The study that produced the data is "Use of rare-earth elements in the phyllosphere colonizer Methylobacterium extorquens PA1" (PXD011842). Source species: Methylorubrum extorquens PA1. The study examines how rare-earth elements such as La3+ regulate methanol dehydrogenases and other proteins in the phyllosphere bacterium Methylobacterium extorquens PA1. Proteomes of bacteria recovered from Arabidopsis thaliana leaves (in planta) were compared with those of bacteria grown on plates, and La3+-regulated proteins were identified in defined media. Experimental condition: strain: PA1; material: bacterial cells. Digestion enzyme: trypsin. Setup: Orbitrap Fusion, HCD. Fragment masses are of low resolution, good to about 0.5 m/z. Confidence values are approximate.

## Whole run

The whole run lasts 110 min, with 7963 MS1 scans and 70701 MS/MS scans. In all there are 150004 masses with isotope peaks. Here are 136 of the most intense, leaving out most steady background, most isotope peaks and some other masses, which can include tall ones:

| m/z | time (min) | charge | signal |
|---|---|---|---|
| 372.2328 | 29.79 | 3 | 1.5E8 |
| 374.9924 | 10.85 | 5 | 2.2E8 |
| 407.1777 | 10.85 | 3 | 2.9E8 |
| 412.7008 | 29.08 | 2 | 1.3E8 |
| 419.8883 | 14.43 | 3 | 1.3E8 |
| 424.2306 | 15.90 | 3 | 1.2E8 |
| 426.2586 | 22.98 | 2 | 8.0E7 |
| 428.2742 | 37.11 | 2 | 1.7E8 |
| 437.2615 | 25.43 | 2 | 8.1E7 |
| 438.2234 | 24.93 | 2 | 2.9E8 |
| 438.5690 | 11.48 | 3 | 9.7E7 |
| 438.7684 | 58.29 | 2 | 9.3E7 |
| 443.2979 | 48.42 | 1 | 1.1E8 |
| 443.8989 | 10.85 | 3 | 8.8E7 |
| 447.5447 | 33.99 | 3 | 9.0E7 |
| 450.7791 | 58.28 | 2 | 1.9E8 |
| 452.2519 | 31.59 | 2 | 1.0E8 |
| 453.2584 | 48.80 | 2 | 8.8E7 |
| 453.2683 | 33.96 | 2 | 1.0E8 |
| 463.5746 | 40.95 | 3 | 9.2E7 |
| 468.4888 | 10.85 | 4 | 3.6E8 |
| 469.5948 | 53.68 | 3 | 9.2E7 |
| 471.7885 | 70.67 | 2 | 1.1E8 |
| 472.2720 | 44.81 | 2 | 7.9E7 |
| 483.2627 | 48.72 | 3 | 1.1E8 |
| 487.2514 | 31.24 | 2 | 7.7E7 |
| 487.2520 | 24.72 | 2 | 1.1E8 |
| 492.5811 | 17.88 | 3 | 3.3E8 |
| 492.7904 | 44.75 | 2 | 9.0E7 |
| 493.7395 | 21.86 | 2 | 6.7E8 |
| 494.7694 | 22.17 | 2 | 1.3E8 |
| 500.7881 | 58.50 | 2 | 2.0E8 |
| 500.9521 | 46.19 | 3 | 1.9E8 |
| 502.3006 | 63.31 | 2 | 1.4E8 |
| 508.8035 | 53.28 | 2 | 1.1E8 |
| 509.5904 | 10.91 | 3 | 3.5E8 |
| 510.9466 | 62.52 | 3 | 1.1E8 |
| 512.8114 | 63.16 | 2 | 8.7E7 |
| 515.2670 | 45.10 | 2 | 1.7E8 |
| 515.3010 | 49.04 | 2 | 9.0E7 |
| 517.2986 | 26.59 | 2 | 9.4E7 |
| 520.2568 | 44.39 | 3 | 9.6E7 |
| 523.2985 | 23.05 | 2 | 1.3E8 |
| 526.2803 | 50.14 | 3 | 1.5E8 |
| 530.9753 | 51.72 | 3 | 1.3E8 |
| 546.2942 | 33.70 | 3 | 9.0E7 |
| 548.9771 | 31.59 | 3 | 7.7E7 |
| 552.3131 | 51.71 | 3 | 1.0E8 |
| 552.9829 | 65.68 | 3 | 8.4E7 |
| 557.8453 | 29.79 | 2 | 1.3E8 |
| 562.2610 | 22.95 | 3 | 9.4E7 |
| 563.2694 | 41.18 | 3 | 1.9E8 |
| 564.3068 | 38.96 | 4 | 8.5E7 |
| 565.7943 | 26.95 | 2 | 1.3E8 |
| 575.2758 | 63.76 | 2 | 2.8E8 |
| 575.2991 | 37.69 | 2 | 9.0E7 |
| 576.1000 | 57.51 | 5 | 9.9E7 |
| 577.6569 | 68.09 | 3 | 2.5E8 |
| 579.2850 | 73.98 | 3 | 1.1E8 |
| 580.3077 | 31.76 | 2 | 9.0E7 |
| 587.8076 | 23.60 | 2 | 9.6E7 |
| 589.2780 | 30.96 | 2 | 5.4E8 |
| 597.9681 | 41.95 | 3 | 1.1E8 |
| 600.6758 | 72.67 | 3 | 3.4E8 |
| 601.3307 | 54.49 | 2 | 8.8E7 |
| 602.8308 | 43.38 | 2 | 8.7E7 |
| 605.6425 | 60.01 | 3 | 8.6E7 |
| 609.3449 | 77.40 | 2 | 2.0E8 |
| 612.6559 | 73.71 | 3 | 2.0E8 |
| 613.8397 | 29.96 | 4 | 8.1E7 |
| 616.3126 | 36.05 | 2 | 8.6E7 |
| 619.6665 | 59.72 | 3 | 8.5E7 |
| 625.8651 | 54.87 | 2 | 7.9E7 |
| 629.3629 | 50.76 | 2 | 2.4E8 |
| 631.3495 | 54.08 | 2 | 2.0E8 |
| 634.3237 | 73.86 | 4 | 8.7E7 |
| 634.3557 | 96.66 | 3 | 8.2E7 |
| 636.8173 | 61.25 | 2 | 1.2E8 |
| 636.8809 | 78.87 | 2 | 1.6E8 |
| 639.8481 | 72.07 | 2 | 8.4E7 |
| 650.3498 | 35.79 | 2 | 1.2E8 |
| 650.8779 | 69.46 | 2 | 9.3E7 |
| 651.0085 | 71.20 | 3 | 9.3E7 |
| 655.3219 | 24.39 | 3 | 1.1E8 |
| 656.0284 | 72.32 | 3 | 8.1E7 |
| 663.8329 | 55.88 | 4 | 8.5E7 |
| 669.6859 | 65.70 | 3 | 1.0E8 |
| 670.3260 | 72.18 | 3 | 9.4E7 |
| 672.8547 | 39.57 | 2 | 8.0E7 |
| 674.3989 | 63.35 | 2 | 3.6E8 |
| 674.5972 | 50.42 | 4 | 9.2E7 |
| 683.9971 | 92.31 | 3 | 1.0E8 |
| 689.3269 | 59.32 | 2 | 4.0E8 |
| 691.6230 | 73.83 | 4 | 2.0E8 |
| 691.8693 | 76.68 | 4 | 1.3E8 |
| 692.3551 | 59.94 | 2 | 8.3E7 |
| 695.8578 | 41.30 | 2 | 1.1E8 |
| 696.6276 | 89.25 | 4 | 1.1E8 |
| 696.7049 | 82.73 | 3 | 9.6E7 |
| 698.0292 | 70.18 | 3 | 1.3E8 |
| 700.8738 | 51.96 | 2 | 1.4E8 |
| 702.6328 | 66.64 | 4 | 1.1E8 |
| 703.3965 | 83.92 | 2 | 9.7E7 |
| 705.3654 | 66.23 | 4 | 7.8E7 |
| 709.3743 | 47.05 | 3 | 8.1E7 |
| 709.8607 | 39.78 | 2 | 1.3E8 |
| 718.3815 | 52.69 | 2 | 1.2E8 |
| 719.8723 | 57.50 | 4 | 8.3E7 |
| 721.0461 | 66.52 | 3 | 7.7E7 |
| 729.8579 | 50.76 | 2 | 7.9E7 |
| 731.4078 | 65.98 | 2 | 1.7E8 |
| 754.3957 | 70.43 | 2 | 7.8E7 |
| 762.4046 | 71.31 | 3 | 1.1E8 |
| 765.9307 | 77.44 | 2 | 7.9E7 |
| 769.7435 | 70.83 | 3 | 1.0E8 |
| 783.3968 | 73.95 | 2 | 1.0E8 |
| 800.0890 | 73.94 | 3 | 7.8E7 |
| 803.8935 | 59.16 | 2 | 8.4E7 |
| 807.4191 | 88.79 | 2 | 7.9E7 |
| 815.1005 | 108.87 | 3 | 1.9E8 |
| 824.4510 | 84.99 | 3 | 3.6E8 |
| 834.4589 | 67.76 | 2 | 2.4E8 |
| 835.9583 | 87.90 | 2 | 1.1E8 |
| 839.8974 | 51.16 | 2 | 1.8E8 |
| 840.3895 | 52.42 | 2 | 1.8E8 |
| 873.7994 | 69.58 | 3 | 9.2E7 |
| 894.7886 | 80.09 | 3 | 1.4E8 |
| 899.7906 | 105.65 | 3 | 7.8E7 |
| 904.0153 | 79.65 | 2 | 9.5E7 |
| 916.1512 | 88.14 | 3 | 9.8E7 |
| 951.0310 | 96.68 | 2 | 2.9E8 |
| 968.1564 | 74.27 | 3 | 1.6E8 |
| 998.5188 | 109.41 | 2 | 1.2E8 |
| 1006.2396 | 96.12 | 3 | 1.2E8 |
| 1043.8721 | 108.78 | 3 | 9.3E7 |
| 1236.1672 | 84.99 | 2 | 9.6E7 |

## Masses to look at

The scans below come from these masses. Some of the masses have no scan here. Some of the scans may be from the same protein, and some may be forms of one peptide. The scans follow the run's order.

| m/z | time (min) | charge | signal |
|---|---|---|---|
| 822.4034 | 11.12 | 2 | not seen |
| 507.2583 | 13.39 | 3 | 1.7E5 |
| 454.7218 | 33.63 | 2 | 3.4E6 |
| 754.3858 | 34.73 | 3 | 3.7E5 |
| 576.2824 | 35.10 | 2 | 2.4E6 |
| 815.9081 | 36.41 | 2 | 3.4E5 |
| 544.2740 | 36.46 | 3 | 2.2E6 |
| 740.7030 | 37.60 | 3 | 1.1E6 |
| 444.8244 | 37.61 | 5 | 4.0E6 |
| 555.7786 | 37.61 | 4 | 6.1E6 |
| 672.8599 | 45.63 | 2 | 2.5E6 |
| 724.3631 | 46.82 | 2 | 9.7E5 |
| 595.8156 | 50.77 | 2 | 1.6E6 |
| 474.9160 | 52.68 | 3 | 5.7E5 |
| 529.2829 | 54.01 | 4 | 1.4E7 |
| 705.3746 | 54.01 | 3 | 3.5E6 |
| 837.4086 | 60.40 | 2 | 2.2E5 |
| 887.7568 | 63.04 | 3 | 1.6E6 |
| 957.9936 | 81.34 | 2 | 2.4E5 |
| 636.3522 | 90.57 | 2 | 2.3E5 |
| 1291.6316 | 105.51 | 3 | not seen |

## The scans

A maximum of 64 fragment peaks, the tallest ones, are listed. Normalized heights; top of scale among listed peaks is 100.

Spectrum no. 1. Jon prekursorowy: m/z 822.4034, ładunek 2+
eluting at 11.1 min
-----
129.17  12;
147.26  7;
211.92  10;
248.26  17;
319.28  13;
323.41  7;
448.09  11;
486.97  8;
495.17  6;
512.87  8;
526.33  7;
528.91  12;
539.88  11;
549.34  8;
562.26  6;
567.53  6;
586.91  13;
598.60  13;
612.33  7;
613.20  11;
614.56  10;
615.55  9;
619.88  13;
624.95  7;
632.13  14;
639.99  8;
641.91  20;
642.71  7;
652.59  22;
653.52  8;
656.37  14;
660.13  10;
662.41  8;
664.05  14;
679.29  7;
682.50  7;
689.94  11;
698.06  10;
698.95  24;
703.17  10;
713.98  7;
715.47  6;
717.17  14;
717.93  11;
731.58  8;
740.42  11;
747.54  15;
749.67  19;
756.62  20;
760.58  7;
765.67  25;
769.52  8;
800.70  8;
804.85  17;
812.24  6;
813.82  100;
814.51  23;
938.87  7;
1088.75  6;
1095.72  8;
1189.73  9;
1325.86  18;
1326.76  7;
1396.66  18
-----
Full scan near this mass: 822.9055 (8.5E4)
Rank 1: NPENTGRAPSATEATK (prob. 99%)
Annotation: 147.26 = y1; 248.26 = y2; 319.28 = y3; 448.09 = y4; 549.34 = y5; 1088.75 = y11; 1189.73 = y12; 652.59 = y13++; 717.17 = y14++; 765.67 = y15++; 613.20 = b6; 769.52 = b7; 512.87 = b10++; 1095.72 = b11; 1325.86 = b13; 1396.66 = b14; 698.95 = b14++; 749.67 = b15++; 129.17 = y1-H2O; 756.62 = y15-H2O++; 323.41 = b3-H2O; 813.82 = precursor-H2O++; 1326.76 = b13 M+1

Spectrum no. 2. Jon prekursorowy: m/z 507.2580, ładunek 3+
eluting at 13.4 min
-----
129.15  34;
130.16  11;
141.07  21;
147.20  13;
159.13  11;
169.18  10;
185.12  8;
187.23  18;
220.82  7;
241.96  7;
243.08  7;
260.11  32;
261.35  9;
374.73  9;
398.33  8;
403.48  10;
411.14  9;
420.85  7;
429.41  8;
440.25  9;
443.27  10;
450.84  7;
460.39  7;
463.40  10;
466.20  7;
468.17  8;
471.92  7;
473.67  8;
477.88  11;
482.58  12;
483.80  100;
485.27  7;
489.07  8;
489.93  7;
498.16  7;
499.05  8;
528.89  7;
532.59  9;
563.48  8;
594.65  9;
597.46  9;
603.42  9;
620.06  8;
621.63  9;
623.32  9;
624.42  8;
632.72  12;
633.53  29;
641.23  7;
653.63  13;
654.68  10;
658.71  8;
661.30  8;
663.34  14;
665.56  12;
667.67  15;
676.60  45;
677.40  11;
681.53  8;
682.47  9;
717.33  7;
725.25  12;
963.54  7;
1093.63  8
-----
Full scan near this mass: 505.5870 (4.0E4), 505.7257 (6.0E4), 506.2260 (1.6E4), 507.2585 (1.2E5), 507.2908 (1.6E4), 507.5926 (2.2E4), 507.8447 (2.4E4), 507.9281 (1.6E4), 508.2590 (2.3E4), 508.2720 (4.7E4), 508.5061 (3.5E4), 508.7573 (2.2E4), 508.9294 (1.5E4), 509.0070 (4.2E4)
Rank 1: APSATEATKSNSDLK (prob. 99%)
Annotation: 147.20 = y1; 260.11 = y2; 663.34 = y6; 963.54 = y9; 482.58 = y9++; 597.46 = y11++; 632.72 = y12++; 676.60 = y13++; 725.25 = y14++; 483.80 = y14+++; 169.18 = b2; 429.41 = b9++; 129.15 = y1-H2O; 141.07 = a2

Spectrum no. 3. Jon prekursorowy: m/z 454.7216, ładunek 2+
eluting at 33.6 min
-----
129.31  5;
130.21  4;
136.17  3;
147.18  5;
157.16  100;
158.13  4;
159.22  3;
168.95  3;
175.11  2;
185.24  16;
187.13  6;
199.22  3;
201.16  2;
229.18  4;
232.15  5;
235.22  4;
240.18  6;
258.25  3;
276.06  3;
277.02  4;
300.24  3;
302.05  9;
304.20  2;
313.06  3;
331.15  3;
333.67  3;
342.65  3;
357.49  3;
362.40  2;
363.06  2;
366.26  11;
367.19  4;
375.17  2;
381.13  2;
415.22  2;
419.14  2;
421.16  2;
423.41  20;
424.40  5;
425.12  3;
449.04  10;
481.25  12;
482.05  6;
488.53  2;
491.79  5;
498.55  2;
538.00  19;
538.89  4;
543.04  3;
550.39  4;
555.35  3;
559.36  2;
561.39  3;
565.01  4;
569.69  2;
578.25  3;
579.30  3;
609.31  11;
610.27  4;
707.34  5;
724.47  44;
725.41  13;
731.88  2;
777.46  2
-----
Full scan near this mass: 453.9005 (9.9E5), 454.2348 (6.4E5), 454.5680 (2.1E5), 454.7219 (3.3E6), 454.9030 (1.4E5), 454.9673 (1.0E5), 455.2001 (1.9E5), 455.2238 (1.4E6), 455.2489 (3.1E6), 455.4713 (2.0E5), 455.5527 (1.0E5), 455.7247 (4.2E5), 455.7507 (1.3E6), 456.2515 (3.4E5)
Rank 1: AIDADFEK (prob. 99%)
Annotation: 147.18 = y1; 423.41 = y3; 609.31 = y5; 724.47 = y6; 185.24 = b2; 300.24 = b3; 258.25 = y2-H2O; 707.34 = y6-NH3; 157.16 = a2; 424.40 = y3 M+1; 610.27 = y5 M+1; 725.41 = y6 M+1

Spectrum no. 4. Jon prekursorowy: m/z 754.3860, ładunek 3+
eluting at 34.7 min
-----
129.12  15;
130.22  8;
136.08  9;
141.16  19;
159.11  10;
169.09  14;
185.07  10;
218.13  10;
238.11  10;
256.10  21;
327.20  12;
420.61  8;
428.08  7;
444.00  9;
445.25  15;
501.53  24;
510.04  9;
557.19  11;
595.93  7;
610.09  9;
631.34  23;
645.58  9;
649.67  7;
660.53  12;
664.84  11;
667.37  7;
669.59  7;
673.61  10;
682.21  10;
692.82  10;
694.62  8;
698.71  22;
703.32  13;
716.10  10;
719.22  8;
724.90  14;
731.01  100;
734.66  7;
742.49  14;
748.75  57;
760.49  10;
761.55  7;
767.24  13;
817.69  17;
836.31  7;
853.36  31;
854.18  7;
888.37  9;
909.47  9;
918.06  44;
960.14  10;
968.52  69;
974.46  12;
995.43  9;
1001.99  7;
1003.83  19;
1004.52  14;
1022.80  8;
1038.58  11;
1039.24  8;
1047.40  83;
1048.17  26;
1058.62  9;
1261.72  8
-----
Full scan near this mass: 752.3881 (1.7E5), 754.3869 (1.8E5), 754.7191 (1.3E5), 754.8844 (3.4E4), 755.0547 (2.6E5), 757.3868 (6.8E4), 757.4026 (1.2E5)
Relative to scan 2, this peptide measures about 741.38 Da heavier. Shared peaks include scan 2's b2. Moved by the same mass, divided by the ion's charge: that scan's y1 to 888.37 (y7 here), y9++ to 853.36 (y15++ here), y12++ to 1003.83 (y18++ here), y13++ to 1047.40 (y19++ here), y14+++ to 731.01 (y20+++ here).
Rank 1: APSATEATKSNSDLKEWQVAK (prob. 99%)
Annotation: 218.13 = y2; 445.25 = y4; 631.34 = y5; 760.49 = y6; 888.37 = y7; 703.32 = y12++; 767.24 = y13++; 817.69 = y14++; 853.36 = y15++; 1003.83 = y18++; 669.59 = y18+++; 1047.40 = y19++; 731.01 = y20+++; 169.09 = b2; 256.10 = b3; 327.20 = b4; 428.08 = b5; 557.19 = b6; 1022.80 = b19++; 682.21 = b19+++; 129.12 = y1-H2O; 238.11 = b3-H2O; 141.16 = a2; 501.53 = b15+++ or y8++; 748.75 = precursor-H2O+++; 159.11 = Imm-W

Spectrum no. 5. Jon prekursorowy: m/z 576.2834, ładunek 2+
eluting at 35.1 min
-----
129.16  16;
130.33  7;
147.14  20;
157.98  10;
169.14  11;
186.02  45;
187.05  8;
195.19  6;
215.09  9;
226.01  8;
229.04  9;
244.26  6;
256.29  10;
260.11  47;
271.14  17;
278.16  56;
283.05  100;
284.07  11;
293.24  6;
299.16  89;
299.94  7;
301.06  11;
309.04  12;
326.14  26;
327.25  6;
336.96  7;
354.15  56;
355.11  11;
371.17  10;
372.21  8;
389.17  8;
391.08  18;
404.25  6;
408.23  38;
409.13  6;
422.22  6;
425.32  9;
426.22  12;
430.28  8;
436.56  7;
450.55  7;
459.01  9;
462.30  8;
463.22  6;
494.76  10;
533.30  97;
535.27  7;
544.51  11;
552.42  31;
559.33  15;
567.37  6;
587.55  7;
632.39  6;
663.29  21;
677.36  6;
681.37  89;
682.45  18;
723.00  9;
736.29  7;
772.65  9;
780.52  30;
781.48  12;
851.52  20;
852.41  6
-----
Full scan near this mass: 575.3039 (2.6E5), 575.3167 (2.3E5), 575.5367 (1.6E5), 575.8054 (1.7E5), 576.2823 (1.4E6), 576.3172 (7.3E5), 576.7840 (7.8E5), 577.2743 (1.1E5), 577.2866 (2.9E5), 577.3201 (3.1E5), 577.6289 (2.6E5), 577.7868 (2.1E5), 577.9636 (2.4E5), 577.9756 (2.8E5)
Rank 1: EGNAVEYEIK (prob. 99%)
Annotation: 147.14 = y1; 260.11 = y2; 389.17 = y3; 552.42 = y4; 681.37 = y5; 780.52 = y6; 391.08 = y6++; 851.52 = y7; 426.22 = y7++; 301.06 = b3; 129.16 = y1-H2O; 371.17 = y3-H2O; 535.27 = y4-NH3; 663.29 = y5-H2O; 169.14 = b2-H2O; 283.05 = b3-H2O; 354.15 = b4-H2O; 567.37 = precursor-H2O++; 682.45 = y5 M+1; 781.48 = y6 M+1; 852.41 = y7 M+1

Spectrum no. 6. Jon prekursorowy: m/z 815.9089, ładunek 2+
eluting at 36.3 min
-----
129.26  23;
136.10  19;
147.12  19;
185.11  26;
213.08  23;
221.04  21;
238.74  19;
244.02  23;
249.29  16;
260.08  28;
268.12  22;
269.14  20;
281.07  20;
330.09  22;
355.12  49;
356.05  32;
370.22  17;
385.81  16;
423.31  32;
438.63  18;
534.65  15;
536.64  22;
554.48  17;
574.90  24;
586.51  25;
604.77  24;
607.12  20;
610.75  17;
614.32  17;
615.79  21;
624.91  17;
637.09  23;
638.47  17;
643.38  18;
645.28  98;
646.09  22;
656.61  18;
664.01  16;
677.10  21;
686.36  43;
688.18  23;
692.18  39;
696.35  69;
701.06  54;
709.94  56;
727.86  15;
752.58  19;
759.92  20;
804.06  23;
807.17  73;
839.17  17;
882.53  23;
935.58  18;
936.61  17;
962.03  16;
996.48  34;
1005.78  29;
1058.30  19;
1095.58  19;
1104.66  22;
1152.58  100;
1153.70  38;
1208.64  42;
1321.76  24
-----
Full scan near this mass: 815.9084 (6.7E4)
Rank 1: LVEHGVNADTGDLYK (prob. 99%)
Annotation: 147.12 = y1; 423.31 = y3; 696.35 = y6; 882.53 = y8; 996.48 = y9; 1095.58 = y10; 1152.58 = y11; 645.28 = y12++; 709.94 = y13++; 213.08 = b2; 935.58 = b9; 1208.64 = b12; 1321.76 = b13; 701.06 = y13-H2O++; 807.17 = precursor-H2O++; 136.10 = Imm-Y; 1153.70 = y11 M+1

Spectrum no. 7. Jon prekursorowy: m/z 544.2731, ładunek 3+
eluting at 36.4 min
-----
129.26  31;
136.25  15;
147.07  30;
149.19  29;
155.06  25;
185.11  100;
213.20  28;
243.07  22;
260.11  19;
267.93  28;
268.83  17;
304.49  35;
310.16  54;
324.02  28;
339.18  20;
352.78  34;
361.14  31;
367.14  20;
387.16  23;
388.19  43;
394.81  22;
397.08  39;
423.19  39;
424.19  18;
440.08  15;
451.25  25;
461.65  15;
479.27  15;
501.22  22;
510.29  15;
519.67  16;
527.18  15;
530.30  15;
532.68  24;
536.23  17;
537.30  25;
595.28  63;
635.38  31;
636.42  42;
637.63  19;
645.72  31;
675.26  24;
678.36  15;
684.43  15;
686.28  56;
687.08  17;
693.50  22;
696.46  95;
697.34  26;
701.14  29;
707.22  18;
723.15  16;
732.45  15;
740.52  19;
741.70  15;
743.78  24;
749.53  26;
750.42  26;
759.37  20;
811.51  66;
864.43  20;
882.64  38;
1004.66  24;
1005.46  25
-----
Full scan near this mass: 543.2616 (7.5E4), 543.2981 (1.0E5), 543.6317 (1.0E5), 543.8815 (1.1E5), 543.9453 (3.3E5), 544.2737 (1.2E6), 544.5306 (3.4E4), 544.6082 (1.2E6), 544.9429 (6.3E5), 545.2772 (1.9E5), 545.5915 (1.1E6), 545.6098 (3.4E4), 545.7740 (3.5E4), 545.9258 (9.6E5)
The same neutral mass as scan 6, in a different charge state and at about the same time. Recurring here: that scan's b2, y1, y3, y6, y8 and y12++.
Rank 1: LVEHGVNADTGDLYK (prob. 99%)
Annotation: 147.07 = y1; 310.16 = y2; 423.19 = y3; 595.28 = y5; 696.46 = y6; 811.51 = y7; 882.64 = y8; 645.72 = y12++; 759.37 = y14++; 213.20 = b2; 479.27 = b4; 536.23 = b5; 635.38 = b6; 749.53 = b7; 129.26 = y1-H2O; 678.36 = y6-H2O; 185.11 = a2; 136.25 = Imm-Y; 697.34 = y6 M+1

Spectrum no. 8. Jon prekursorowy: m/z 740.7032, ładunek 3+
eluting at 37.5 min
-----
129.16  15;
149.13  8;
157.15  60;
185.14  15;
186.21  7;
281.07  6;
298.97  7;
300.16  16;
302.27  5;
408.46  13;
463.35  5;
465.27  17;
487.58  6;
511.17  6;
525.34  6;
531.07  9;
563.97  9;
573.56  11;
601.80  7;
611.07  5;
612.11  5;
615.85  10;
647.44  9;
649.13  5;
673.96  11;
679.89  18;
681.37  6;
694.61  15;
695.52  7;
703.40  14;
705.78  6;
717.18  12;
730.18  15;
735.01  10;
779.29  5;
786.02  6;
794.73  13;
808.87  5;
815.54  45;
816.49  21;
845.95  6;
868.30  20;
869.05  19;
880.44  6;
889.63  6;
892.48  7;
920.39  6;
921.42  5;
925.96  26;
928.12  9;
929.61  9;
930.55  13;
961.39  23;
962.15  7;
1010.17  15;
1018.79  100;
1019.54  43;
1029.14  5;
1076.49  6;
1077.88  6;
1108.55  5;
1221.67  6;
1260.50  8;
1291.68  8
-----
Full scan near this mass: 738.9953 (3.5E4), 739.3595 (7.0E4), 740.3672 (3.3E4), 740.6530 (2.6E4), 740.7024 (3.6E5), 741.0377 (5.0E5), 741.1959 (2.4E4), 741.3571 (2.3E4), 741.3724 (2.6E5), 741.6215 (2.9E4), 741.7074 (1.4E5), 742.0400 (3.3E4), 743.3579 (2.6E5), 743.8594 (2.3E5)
Rank 1: AIDADFEKADSKNPAHYSIK (prob. 99%)
Annotation: 647.44 = y5; 815.54 = y7; 408.46 = y7++; 929.61 = y8; 465.27 = y8++; 730.18 = y13++; 794.73 = y14++; 868.30 = y15++; 1018.79 = y18++; 717.18 = y19+++; 185.14 = b2; 300.16 = b3; 961.39 = b9; 1076.49 = b10; 1291.68 = b12; 703.40 = b13++; 129.16 = y1-H2O; 563.97 = y10-H2O++; 694.61 = b13-H2O++; 157.15 = a2; 735.01 = precursor-H2O+++; 816.49 = y7 M+1

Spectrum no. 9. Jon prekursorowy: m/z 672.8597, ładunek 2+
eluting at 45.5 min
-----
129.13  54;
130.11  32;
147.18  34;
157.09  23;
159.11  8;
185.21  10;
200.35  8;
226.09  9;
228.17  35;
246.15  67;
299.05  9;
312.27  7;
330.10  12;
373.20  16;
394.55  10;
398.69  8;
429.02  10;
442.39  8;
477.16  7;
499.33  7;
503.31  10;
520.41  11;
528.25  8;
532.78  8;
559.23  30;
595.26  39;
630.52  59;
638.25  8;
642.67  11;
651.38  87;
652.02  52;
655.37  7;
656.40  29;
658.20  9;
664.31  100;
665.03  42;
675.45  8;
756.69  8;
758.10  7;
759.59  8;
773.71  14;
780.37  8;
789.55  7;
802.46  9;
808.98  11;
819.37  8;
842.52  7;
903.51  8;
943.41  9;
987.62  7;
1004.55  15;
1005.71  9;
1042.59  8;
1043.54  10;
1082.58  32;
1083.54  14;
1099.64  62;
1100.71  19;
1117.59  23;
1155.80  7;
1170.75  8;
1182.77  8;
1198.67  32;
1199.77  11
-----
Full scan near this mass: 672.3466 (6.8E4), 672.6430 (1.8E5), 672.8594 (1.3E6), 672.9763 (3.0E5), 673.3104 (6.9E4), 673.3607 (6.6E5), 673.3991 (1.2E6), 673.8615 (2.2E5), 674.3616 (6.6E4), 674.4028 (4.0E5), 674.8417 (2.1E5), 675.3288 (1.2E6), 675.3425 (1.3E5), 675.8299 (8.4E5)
Rank 1: (+43.01)-LALTDREQEVK (prob. 85%)
Annotation: 147.18 = y1; 246.15 = y2; 503.31 = y4; 903.51 = y7; 1004.55 = y8; 1117.59 = y9; 595.26 = y10++; 157.09 = b1; 228.17 = b2; 442.39 = b4; 842.52 = b7; 1099.64 = b9; 1198.67 = b10; 987.62 = y8-NH3; 1082.58 = b9-NH3; 129.13 = a1; 664.31 = precursor-H2O++; 1005.71 = y8 M+1; 1083.54 = b9-NH3 M+1; 1100.71 = b9 M+1; 1199.77 = b10 M+1

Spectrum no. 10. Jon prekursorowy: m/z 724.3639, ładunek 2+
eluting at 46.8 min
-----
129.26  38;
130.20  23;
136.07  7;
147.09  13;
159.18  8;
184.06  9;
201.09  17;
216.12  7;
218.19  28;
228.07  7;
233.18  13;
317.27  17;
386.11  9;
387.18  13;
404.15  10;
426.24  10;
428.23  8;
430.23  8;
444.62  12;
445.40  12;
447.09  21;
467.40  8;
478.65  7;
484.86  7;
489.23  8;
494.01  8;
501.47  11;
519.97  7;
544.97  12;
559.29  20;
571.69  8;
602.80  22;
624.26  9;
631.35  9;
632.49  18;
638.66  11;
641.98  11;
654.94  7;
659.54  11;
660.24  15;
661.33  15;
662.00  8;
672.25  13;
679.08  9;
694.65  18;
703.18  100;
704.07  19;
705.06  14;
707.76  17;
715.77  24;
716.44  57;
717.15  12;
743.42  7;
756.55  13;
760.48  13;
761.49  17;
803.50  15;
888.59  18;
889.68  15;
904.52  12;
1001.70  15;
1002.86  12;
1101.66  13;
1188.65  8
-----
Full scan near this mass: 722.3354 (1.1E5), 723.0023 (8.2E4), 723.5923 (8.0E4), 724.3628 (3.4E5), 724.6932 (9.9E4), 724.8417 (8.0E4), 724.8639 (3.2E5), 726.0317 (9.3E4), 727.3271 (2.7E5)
Against scan 4, the neutral mass is about 813.42 Da lighter. Shared peaks include that scan's y2, y5, y6 and y7.
Rank 1: (+43.01)-SNSDLKEWQVAK (prob. 90%)
Annotation: 147.09 = y1; 218.19 = y2; 317.27 = y3; 631.35 = y5; 760.48 = y6; 888.59 = y7; 1001.70 = y8; 501.47 = y8++; 659.54 = y11++; 447.09 = b4; 129.26 = y1-H2O; 743.42 = y6-NH3; 228.07 = b2-NH3; 430.23 = b4-NH3; 159.18 = Imm-W; 1002.86 = y8 M+1

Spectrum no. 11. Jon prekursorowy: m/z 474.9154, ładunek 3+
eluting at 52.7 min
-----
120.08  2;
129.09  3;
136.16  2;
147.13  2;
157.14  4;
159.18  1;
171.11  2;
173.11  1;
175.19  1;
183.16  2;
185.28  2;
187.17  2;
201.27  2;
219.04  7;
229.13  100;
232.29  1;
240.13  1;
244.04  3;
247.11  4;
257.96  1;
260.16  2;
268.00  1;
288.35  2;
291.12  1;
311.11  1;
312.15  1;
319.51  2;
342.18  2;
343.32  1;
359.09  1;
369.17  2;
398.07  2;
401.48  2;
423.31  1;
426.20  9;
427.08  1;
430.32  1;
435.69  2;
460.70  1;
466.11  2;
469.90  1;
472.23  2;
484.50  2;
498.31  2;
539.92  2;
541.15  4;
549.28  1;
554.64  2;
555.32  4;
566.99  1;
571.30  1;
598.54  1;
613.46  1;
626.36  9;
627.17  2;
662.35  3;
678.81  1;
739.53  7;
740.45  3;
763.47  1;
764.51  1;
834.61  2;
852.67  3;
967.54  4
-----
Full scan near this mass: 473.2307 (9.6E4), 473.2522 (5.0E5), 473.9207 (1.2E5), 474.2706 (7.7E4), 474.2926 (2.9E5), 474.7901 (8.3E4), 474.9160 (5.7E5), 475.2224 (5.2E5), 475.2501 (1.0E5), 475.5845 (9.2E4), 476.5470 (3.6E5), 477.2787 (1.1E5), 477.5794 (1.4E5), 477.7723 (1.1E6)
Rank 1: VGDAIDLLAEGHGR (prob. 99%)
Annotation: 185.28 = y3++; 426.20 = y4; 555.32 = y5; 626.36 = y6; 739.53 = y7; 967.54 = y9; 662.35 = y13++; 129.09 = a2; 427.08 = y4 M+1; 627.17 = y6 M+1; 740.45 = y7 M+1

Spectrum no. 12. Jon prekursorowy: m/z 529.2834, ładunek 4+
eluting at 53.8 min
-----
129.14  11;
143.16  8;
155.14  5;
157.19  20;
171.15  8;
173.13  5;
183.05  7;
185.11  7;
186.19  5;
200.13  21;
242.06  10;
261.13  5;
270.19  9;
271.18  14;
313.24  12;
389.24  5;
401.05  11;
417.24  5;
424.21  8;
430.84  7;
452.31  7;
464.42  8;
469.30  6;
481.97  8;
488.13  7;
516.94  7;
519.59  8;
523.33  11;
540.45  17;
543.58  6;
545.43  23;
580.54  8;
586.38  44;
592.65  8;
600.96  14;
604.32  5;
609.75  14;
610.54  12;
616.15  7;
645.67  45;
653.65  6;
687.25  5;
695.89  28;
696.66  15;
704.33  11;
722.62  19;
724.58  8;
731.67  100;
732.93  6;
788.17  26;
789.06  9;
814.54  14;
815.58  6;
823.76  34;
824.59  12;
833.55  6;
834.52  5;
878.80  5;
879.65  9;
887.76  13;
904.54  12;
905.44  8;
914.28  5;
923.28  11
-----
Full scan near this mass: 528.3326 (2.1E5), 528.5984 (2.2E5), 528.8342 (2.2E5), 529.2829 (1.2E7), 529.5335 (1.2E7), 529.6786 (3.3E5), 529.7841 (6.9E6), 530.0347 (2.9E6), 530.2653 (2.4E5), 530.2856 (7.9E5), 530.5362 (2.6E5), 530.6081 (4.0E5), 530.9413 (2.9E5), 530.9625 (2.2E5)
Rank 1: VGLAQAIATAEGKAEGEEKGGK (prob. 99%)
Annotation: 261.13 = y3; 389.24 = y4; 704.33 = y7; 833.55 = y8; 417.24 = y8++; 904.54 = y9; 516.94 = y10++; 545.43 = y11++; 645.67 = y13++; 695.89 = y14++; 731.67 = y15++; 788.17 = y16++; 823.76 = y17++; 887.76 = y18++; 923.28 = y19++; 157.19 = b2; 270.19 = b3; 469.30 = b5; 540.45 = b6; 724.58 = b8; 600.96 = y12-H2O++; 722.62 = y15-H2O++; 814.54 = y17-H2O++; 452.31 = b5-NH3; 523.33 = b6-NH3; 879.65 = b10-NH3; 129.14 = a2 or y1-H2O; 609.75 = y12++ or y19-H2O+++; 905.44 = y9 M+1

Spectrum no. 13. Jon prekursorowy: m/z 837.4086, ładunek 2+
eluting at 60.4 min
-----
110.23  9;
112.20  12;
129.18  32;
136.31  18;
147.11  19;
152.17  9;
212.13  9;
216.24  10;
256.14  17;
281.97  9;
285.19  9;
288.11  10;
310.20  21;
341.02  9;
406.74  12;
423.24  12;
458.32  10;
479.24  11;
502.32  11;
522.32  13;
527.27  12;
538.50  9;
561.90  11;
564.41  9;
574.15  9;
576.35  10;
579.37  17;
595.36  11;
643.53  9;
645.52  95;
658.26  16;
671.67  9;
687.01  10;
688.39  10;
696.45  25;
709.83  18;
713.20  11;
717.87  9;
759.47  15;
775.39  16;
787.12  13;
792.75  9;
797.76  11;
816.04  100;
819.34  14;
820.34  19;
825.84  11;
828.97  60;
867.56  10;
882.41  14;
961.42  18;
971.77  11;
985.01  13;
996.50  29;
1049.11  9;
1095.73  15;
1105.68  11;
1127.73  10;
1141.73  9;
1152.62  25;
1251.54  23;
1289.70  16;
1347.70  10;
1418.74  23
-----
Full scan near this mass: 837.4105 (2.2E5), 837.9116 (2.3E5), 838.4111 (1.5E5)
Compared with scan 6, this peptide measures about 43.00 Da heavier. The peaks in common include that scan's y1, y3, y6, y8, y9, y10, y11 and y12++. Shifted by that mass: that scan's b2 to 256.14, b12 to 1251.54.
Rank 1: (+43.01)-LVEHGVNADTGDLYK (prob. 85%)
Annotation: 147.11 = y1; 310.20 = y2; 423.24 = y3; 595.36 = y5; 696.45 = y6; 882.41 = y8; 996.50 = y9; 1095.73 = y10; 1152.62 = y11; 1289.70 = y12; 645.52 = y12++; 1418.74 = y13; 759.47 = y14++; 256.14 = b2; 522.32 = b4; 579.37 = b5; 1251.54 = b12; 775.39 = b7-NH3; 961.42 = b9-NH3; 1347.70 = b13-NH3; 129.18 = a1; 110.23 = Imm-H

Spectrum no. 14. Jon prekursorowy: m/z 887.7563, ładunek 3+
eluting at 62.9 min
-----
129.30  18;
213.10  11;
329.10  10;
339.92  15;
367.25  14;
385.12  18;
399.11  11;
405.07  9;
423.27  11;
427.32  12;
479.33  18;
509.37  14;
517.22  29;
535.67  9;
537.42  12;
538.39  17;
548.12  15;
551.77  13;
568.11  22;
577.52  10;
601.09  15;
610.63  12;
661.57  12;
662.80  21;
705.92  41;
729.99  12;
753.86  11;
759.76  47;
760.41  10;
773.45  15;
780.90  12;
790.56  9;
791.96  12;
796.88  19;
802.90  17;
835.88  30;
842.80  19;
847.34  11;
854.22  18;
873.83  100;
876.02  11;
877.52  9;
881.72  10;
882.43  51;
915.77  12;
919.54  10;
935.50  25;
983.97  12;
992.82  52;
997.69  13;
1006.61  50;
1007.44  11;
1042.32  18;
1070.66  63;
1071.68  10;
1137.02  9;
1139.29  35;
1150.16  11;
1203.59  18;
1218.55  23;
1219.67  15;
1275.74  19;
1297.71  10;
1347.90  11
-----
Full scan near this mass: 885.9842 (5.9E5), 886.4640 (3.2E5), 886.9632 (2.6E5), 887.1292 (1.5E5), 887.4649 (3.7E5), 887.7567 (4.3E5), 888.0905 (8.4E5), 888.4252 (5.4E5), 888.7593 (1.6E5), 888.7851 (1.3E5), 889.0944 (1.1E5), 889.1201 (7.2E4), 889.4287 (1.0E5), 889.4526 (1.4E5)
Rank 1: (+43.01)-LVEHGVNADTGDLYKSENQPFER (prob. 25%)
Annotation: 548.12 = y4; 790.56 = y6; 919.54 = y7; 1006.61 = y8; 1297.71 = y10; 705.92 = y11++; 509.37 = y12+++; 791.96 = y13++; 842.80 = y14++; 935.50 = y16++; 992.82 = y17++; 1042.32 = y18++; 1070.66 = y19++; 1139.29 = y20++; 759.76 = y20+++; 1203.59 = y21++; 802.90 = y21+++; 835.88 = y22+++; 385.12 = b3; 339.92 = b6++; 662.80 = b18+++; 773.45 = y6-NH3; 367.25 = b3-H2O; 1007.44 = y8 M+1

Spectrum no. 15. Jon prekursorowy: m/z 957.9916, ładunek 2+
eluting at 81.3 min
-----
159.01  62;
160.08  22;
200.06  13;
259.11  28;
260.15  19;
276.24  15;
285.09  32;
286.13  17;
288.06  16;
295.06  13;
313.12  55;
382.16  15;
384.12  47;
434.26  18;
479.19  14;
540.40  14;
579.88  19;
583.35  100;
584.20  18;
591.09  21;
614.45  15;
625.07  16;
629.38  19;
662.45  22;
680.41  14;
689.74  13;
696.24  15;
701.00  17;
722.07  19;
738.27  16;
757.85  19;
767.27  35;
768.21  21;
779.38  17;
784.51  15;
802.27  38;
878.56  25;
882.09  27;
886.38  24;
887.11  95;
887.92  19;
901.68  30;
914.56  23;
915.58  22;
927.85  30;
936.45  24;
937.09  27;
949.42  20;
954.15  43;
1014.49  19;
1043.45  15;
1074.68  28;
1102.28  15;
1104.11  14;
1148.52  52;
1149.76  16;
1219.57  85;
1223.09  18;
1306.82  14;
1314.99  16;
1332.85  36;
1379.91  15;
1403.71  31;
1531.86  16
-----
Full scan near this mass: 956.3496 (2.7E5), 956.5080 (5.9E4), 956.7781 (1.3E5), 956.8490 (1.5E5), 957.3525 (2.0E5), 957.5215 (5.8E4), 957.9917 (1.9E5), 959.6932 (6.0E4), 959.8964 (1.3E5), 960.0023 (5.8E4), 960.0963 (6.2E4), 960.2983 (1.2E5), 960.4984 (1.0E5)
Rank 1: (+43.01)-VGLAQAIATAEGKAEGEEK (prob. 90%)
Annotation: 276.24 = y2; 591.09 = y5; 662.45 = y6; 1148.52 = y11; 1219.57 = y12; 1332.85 = y13; 1403.71 = y14; 1531.86 = y15; 802.27 = y16++; 887.11 = y18++; 200.06 = b2; 313.12 = b3; 384.12 = b4; 583.35 = b6; 696.24 = b7; 767.27 = b8; 259.11 = y2-NH3; 295.06 = b3-H2O; 1306.82 = b14-H2O; 285.09 = a3; 584.20 = b6 M+1; 768.21 = b8 M+1

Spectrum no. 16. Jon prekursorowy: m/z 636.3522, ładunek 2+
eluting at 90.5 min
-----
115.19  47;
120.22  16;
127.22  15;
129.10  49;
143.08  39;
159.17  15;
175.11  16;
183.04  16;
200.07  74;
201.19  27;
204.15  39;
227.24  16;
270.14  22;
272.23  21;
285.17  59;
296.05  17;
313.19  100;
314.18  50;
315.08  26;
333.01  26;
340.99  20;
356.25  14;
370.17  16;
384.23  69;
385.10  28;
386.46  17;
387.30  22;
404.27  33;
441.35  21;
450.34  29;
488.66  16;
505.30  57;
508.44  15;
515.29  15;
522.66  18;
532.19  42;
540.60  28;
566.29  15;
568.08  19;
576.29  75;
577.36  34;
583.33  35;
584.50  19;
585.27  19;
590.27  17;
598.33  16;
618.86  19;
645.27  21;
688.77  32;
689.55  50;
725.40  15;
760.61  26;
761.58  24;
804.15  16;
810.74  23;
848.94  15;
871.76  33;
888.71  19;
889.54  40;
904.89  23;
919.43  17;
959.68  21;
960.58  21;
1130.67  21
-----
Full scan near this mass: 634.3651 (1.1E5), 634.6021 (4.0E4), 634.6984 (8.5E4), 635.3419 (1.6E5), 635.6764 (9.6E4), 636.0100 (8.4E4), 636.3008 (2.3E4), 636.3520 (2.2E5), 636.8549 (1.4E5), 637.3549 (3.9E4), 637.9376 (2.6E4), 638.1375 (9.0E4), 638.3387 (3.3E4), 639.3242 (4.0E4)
Against scan 15, the neutral mass is about 643.28 Da lighter. Shared peaks include scan 15's b2, b3, b4 and b6. Shifted by that mass: scan 15's y11 to 505.30 (y5 here), y12 to 576.29 (y6 here), y13 to 689.55 (y7 here).
Rank 1: (+43.01)-VGLAQAIATAEGK (prob. 85%)
Annotation: 204.15 = y2; 404.27 = y4; 505.30 = y5; 576.29 = y6; 689.55 = y7; 143.08 = b1; 200.07 = b2; 313.19 = b3; 384.23 = b4; 583.33 = b6; 129.10 = y1-H2O; 566.29 = b6-NH3; 115.19 = a1; 285.17 = a3; 356.25 = a4; 577.36 = y6 M+1

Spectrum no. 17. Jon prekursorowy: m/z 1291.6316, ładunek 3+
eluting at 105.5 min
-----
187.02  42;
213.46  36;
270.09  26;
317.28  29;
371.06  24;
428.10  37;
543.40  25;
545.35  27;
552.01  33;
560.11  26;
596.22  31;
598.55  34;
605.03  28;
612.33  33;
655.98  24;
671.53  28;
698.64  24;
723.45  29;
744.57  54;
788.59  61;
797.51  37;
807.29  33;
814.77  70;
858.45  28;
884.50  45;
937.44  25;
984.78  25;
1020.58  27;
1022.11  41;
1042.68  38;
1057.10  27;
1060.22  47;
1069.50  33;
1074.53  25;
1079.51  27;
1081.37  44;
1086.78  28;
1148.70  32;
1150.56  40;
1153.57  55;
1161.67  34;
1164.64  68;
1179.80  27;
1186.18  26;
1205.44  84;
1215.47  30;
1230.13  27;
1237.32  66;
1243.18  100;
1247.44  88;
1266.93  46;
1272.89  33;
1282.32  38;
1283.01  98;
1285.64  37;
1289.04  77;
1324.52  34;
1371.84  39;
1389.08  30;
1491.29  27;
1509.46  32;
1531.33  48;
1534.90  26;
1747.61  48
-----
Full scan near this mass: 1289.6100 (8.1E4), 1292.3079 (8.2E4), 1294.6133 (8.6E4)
Rank 1: unidentified

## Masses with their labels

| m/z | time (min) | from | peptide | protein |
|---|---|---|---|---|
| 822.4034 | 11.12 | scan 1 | NPENTGRAPSATEATK | PepSY domain-containing protein (A0AAX3WCC1) |
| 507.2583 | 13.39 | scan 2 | APSATEATKSNSDLK | PepSY domain-containing protein (A0AAX3WCC1) |
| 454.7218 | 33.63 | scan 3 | AIDADFEK | PepSY domain-containing protein (A0AAX3WCC1) |
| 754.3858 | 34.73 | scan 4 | APSATEATKSNSDLKEWQVAK | PepSY domain-containing protein (A0AAX3WCC1) |
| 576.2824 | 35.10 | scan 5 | EGNAVEYEIK | PepSY domain-containing protein (A0AAX3WCC1) |
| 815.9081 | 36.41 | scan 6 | LVEHGVNADTGDLYK | PepSY domain-containing protein (A0AAX3WCC1) |
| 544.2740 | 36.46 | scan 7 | LVEHGVNADTGDLYK | PepSY domain-containing protein (A0AAX3WCC1) |
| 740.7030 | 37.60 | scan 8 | AIDADFEKADSKNPAHYSIK | PepSY domain-containing protein (A0AAX3WCC1) |
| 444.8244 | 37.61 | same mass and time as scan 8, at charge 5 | AIDADFEKADSKNPAHYSIK | PepSY domain-containing protein (A0AAX3WCC1) |
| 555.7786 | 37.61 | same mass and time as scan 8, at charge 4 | AIDADFEKADSKNPAHYSIK | PepSY domain-containing protein (A0AAX3WCC1) |
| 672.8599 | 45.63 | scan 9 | (+43.01)-LALTDREQEVK | PepSY domain-containing protein (A0AAX3WCC1) |
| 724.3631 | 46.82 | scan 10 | (+43.01)-SNSDLKEWQVAK | PepSY domain-containing protein (A0AAX3WCC1) |
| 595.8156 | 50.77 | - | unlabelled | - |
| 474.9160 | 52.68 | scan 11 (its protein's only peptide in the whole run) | VGDAIDLLAEGHGR | DUF218 domain-containing protein (A0A2N9AQB0) (rests on one peptide) |
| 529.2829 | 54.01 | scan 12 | VGLAQAIATAEGKAEGEEKGGK | PepSY domain-containing protein (A0AAX3WCC1) |
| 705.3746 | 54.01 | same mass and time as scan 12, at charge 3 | VGLAQAIATAEGKAEGEEKGGK | PepSY domain-containing protein (A0AAX3WCC1) |
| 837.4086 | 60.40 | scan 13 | (+43.01)-LVEHGVNADTGDLYK | PepSY domain-containing protein (A0AAX3WCC1) |
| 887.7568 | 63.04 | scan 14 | (+43.01)-LVEHGVNADTGDLYKSENQPFER (only a guess) | PepSY domain-containing protein (A0AAX3WCC1), if the peptide is right |
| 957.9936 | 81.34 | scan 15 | (+43.01)-VGLAQAIATAEGKAEGEEK | PepSY domain-containing protein (A0AAX3WCC1) |
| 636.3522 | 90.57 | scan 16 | (+43.01)-VGLAQAIATAEGK | PepSY domain-containing protein (A0AAX3WCC1) |
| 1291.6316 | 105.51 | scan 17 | unlabelled | - |

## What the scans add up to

- Scans 1, 2, 3, 4, 5, 6, 7, 8, 9, 10, 12, 13, 15 and 16: 12 peptides of PepSY domain-containing protein (KEC54_22350, A0AAX3WCC1, Methylorubrum extorquens). These scans cover residues 32-59, 63-104, 112-126 and 175-195 of its 205 residues. Scan 14 may belong here too.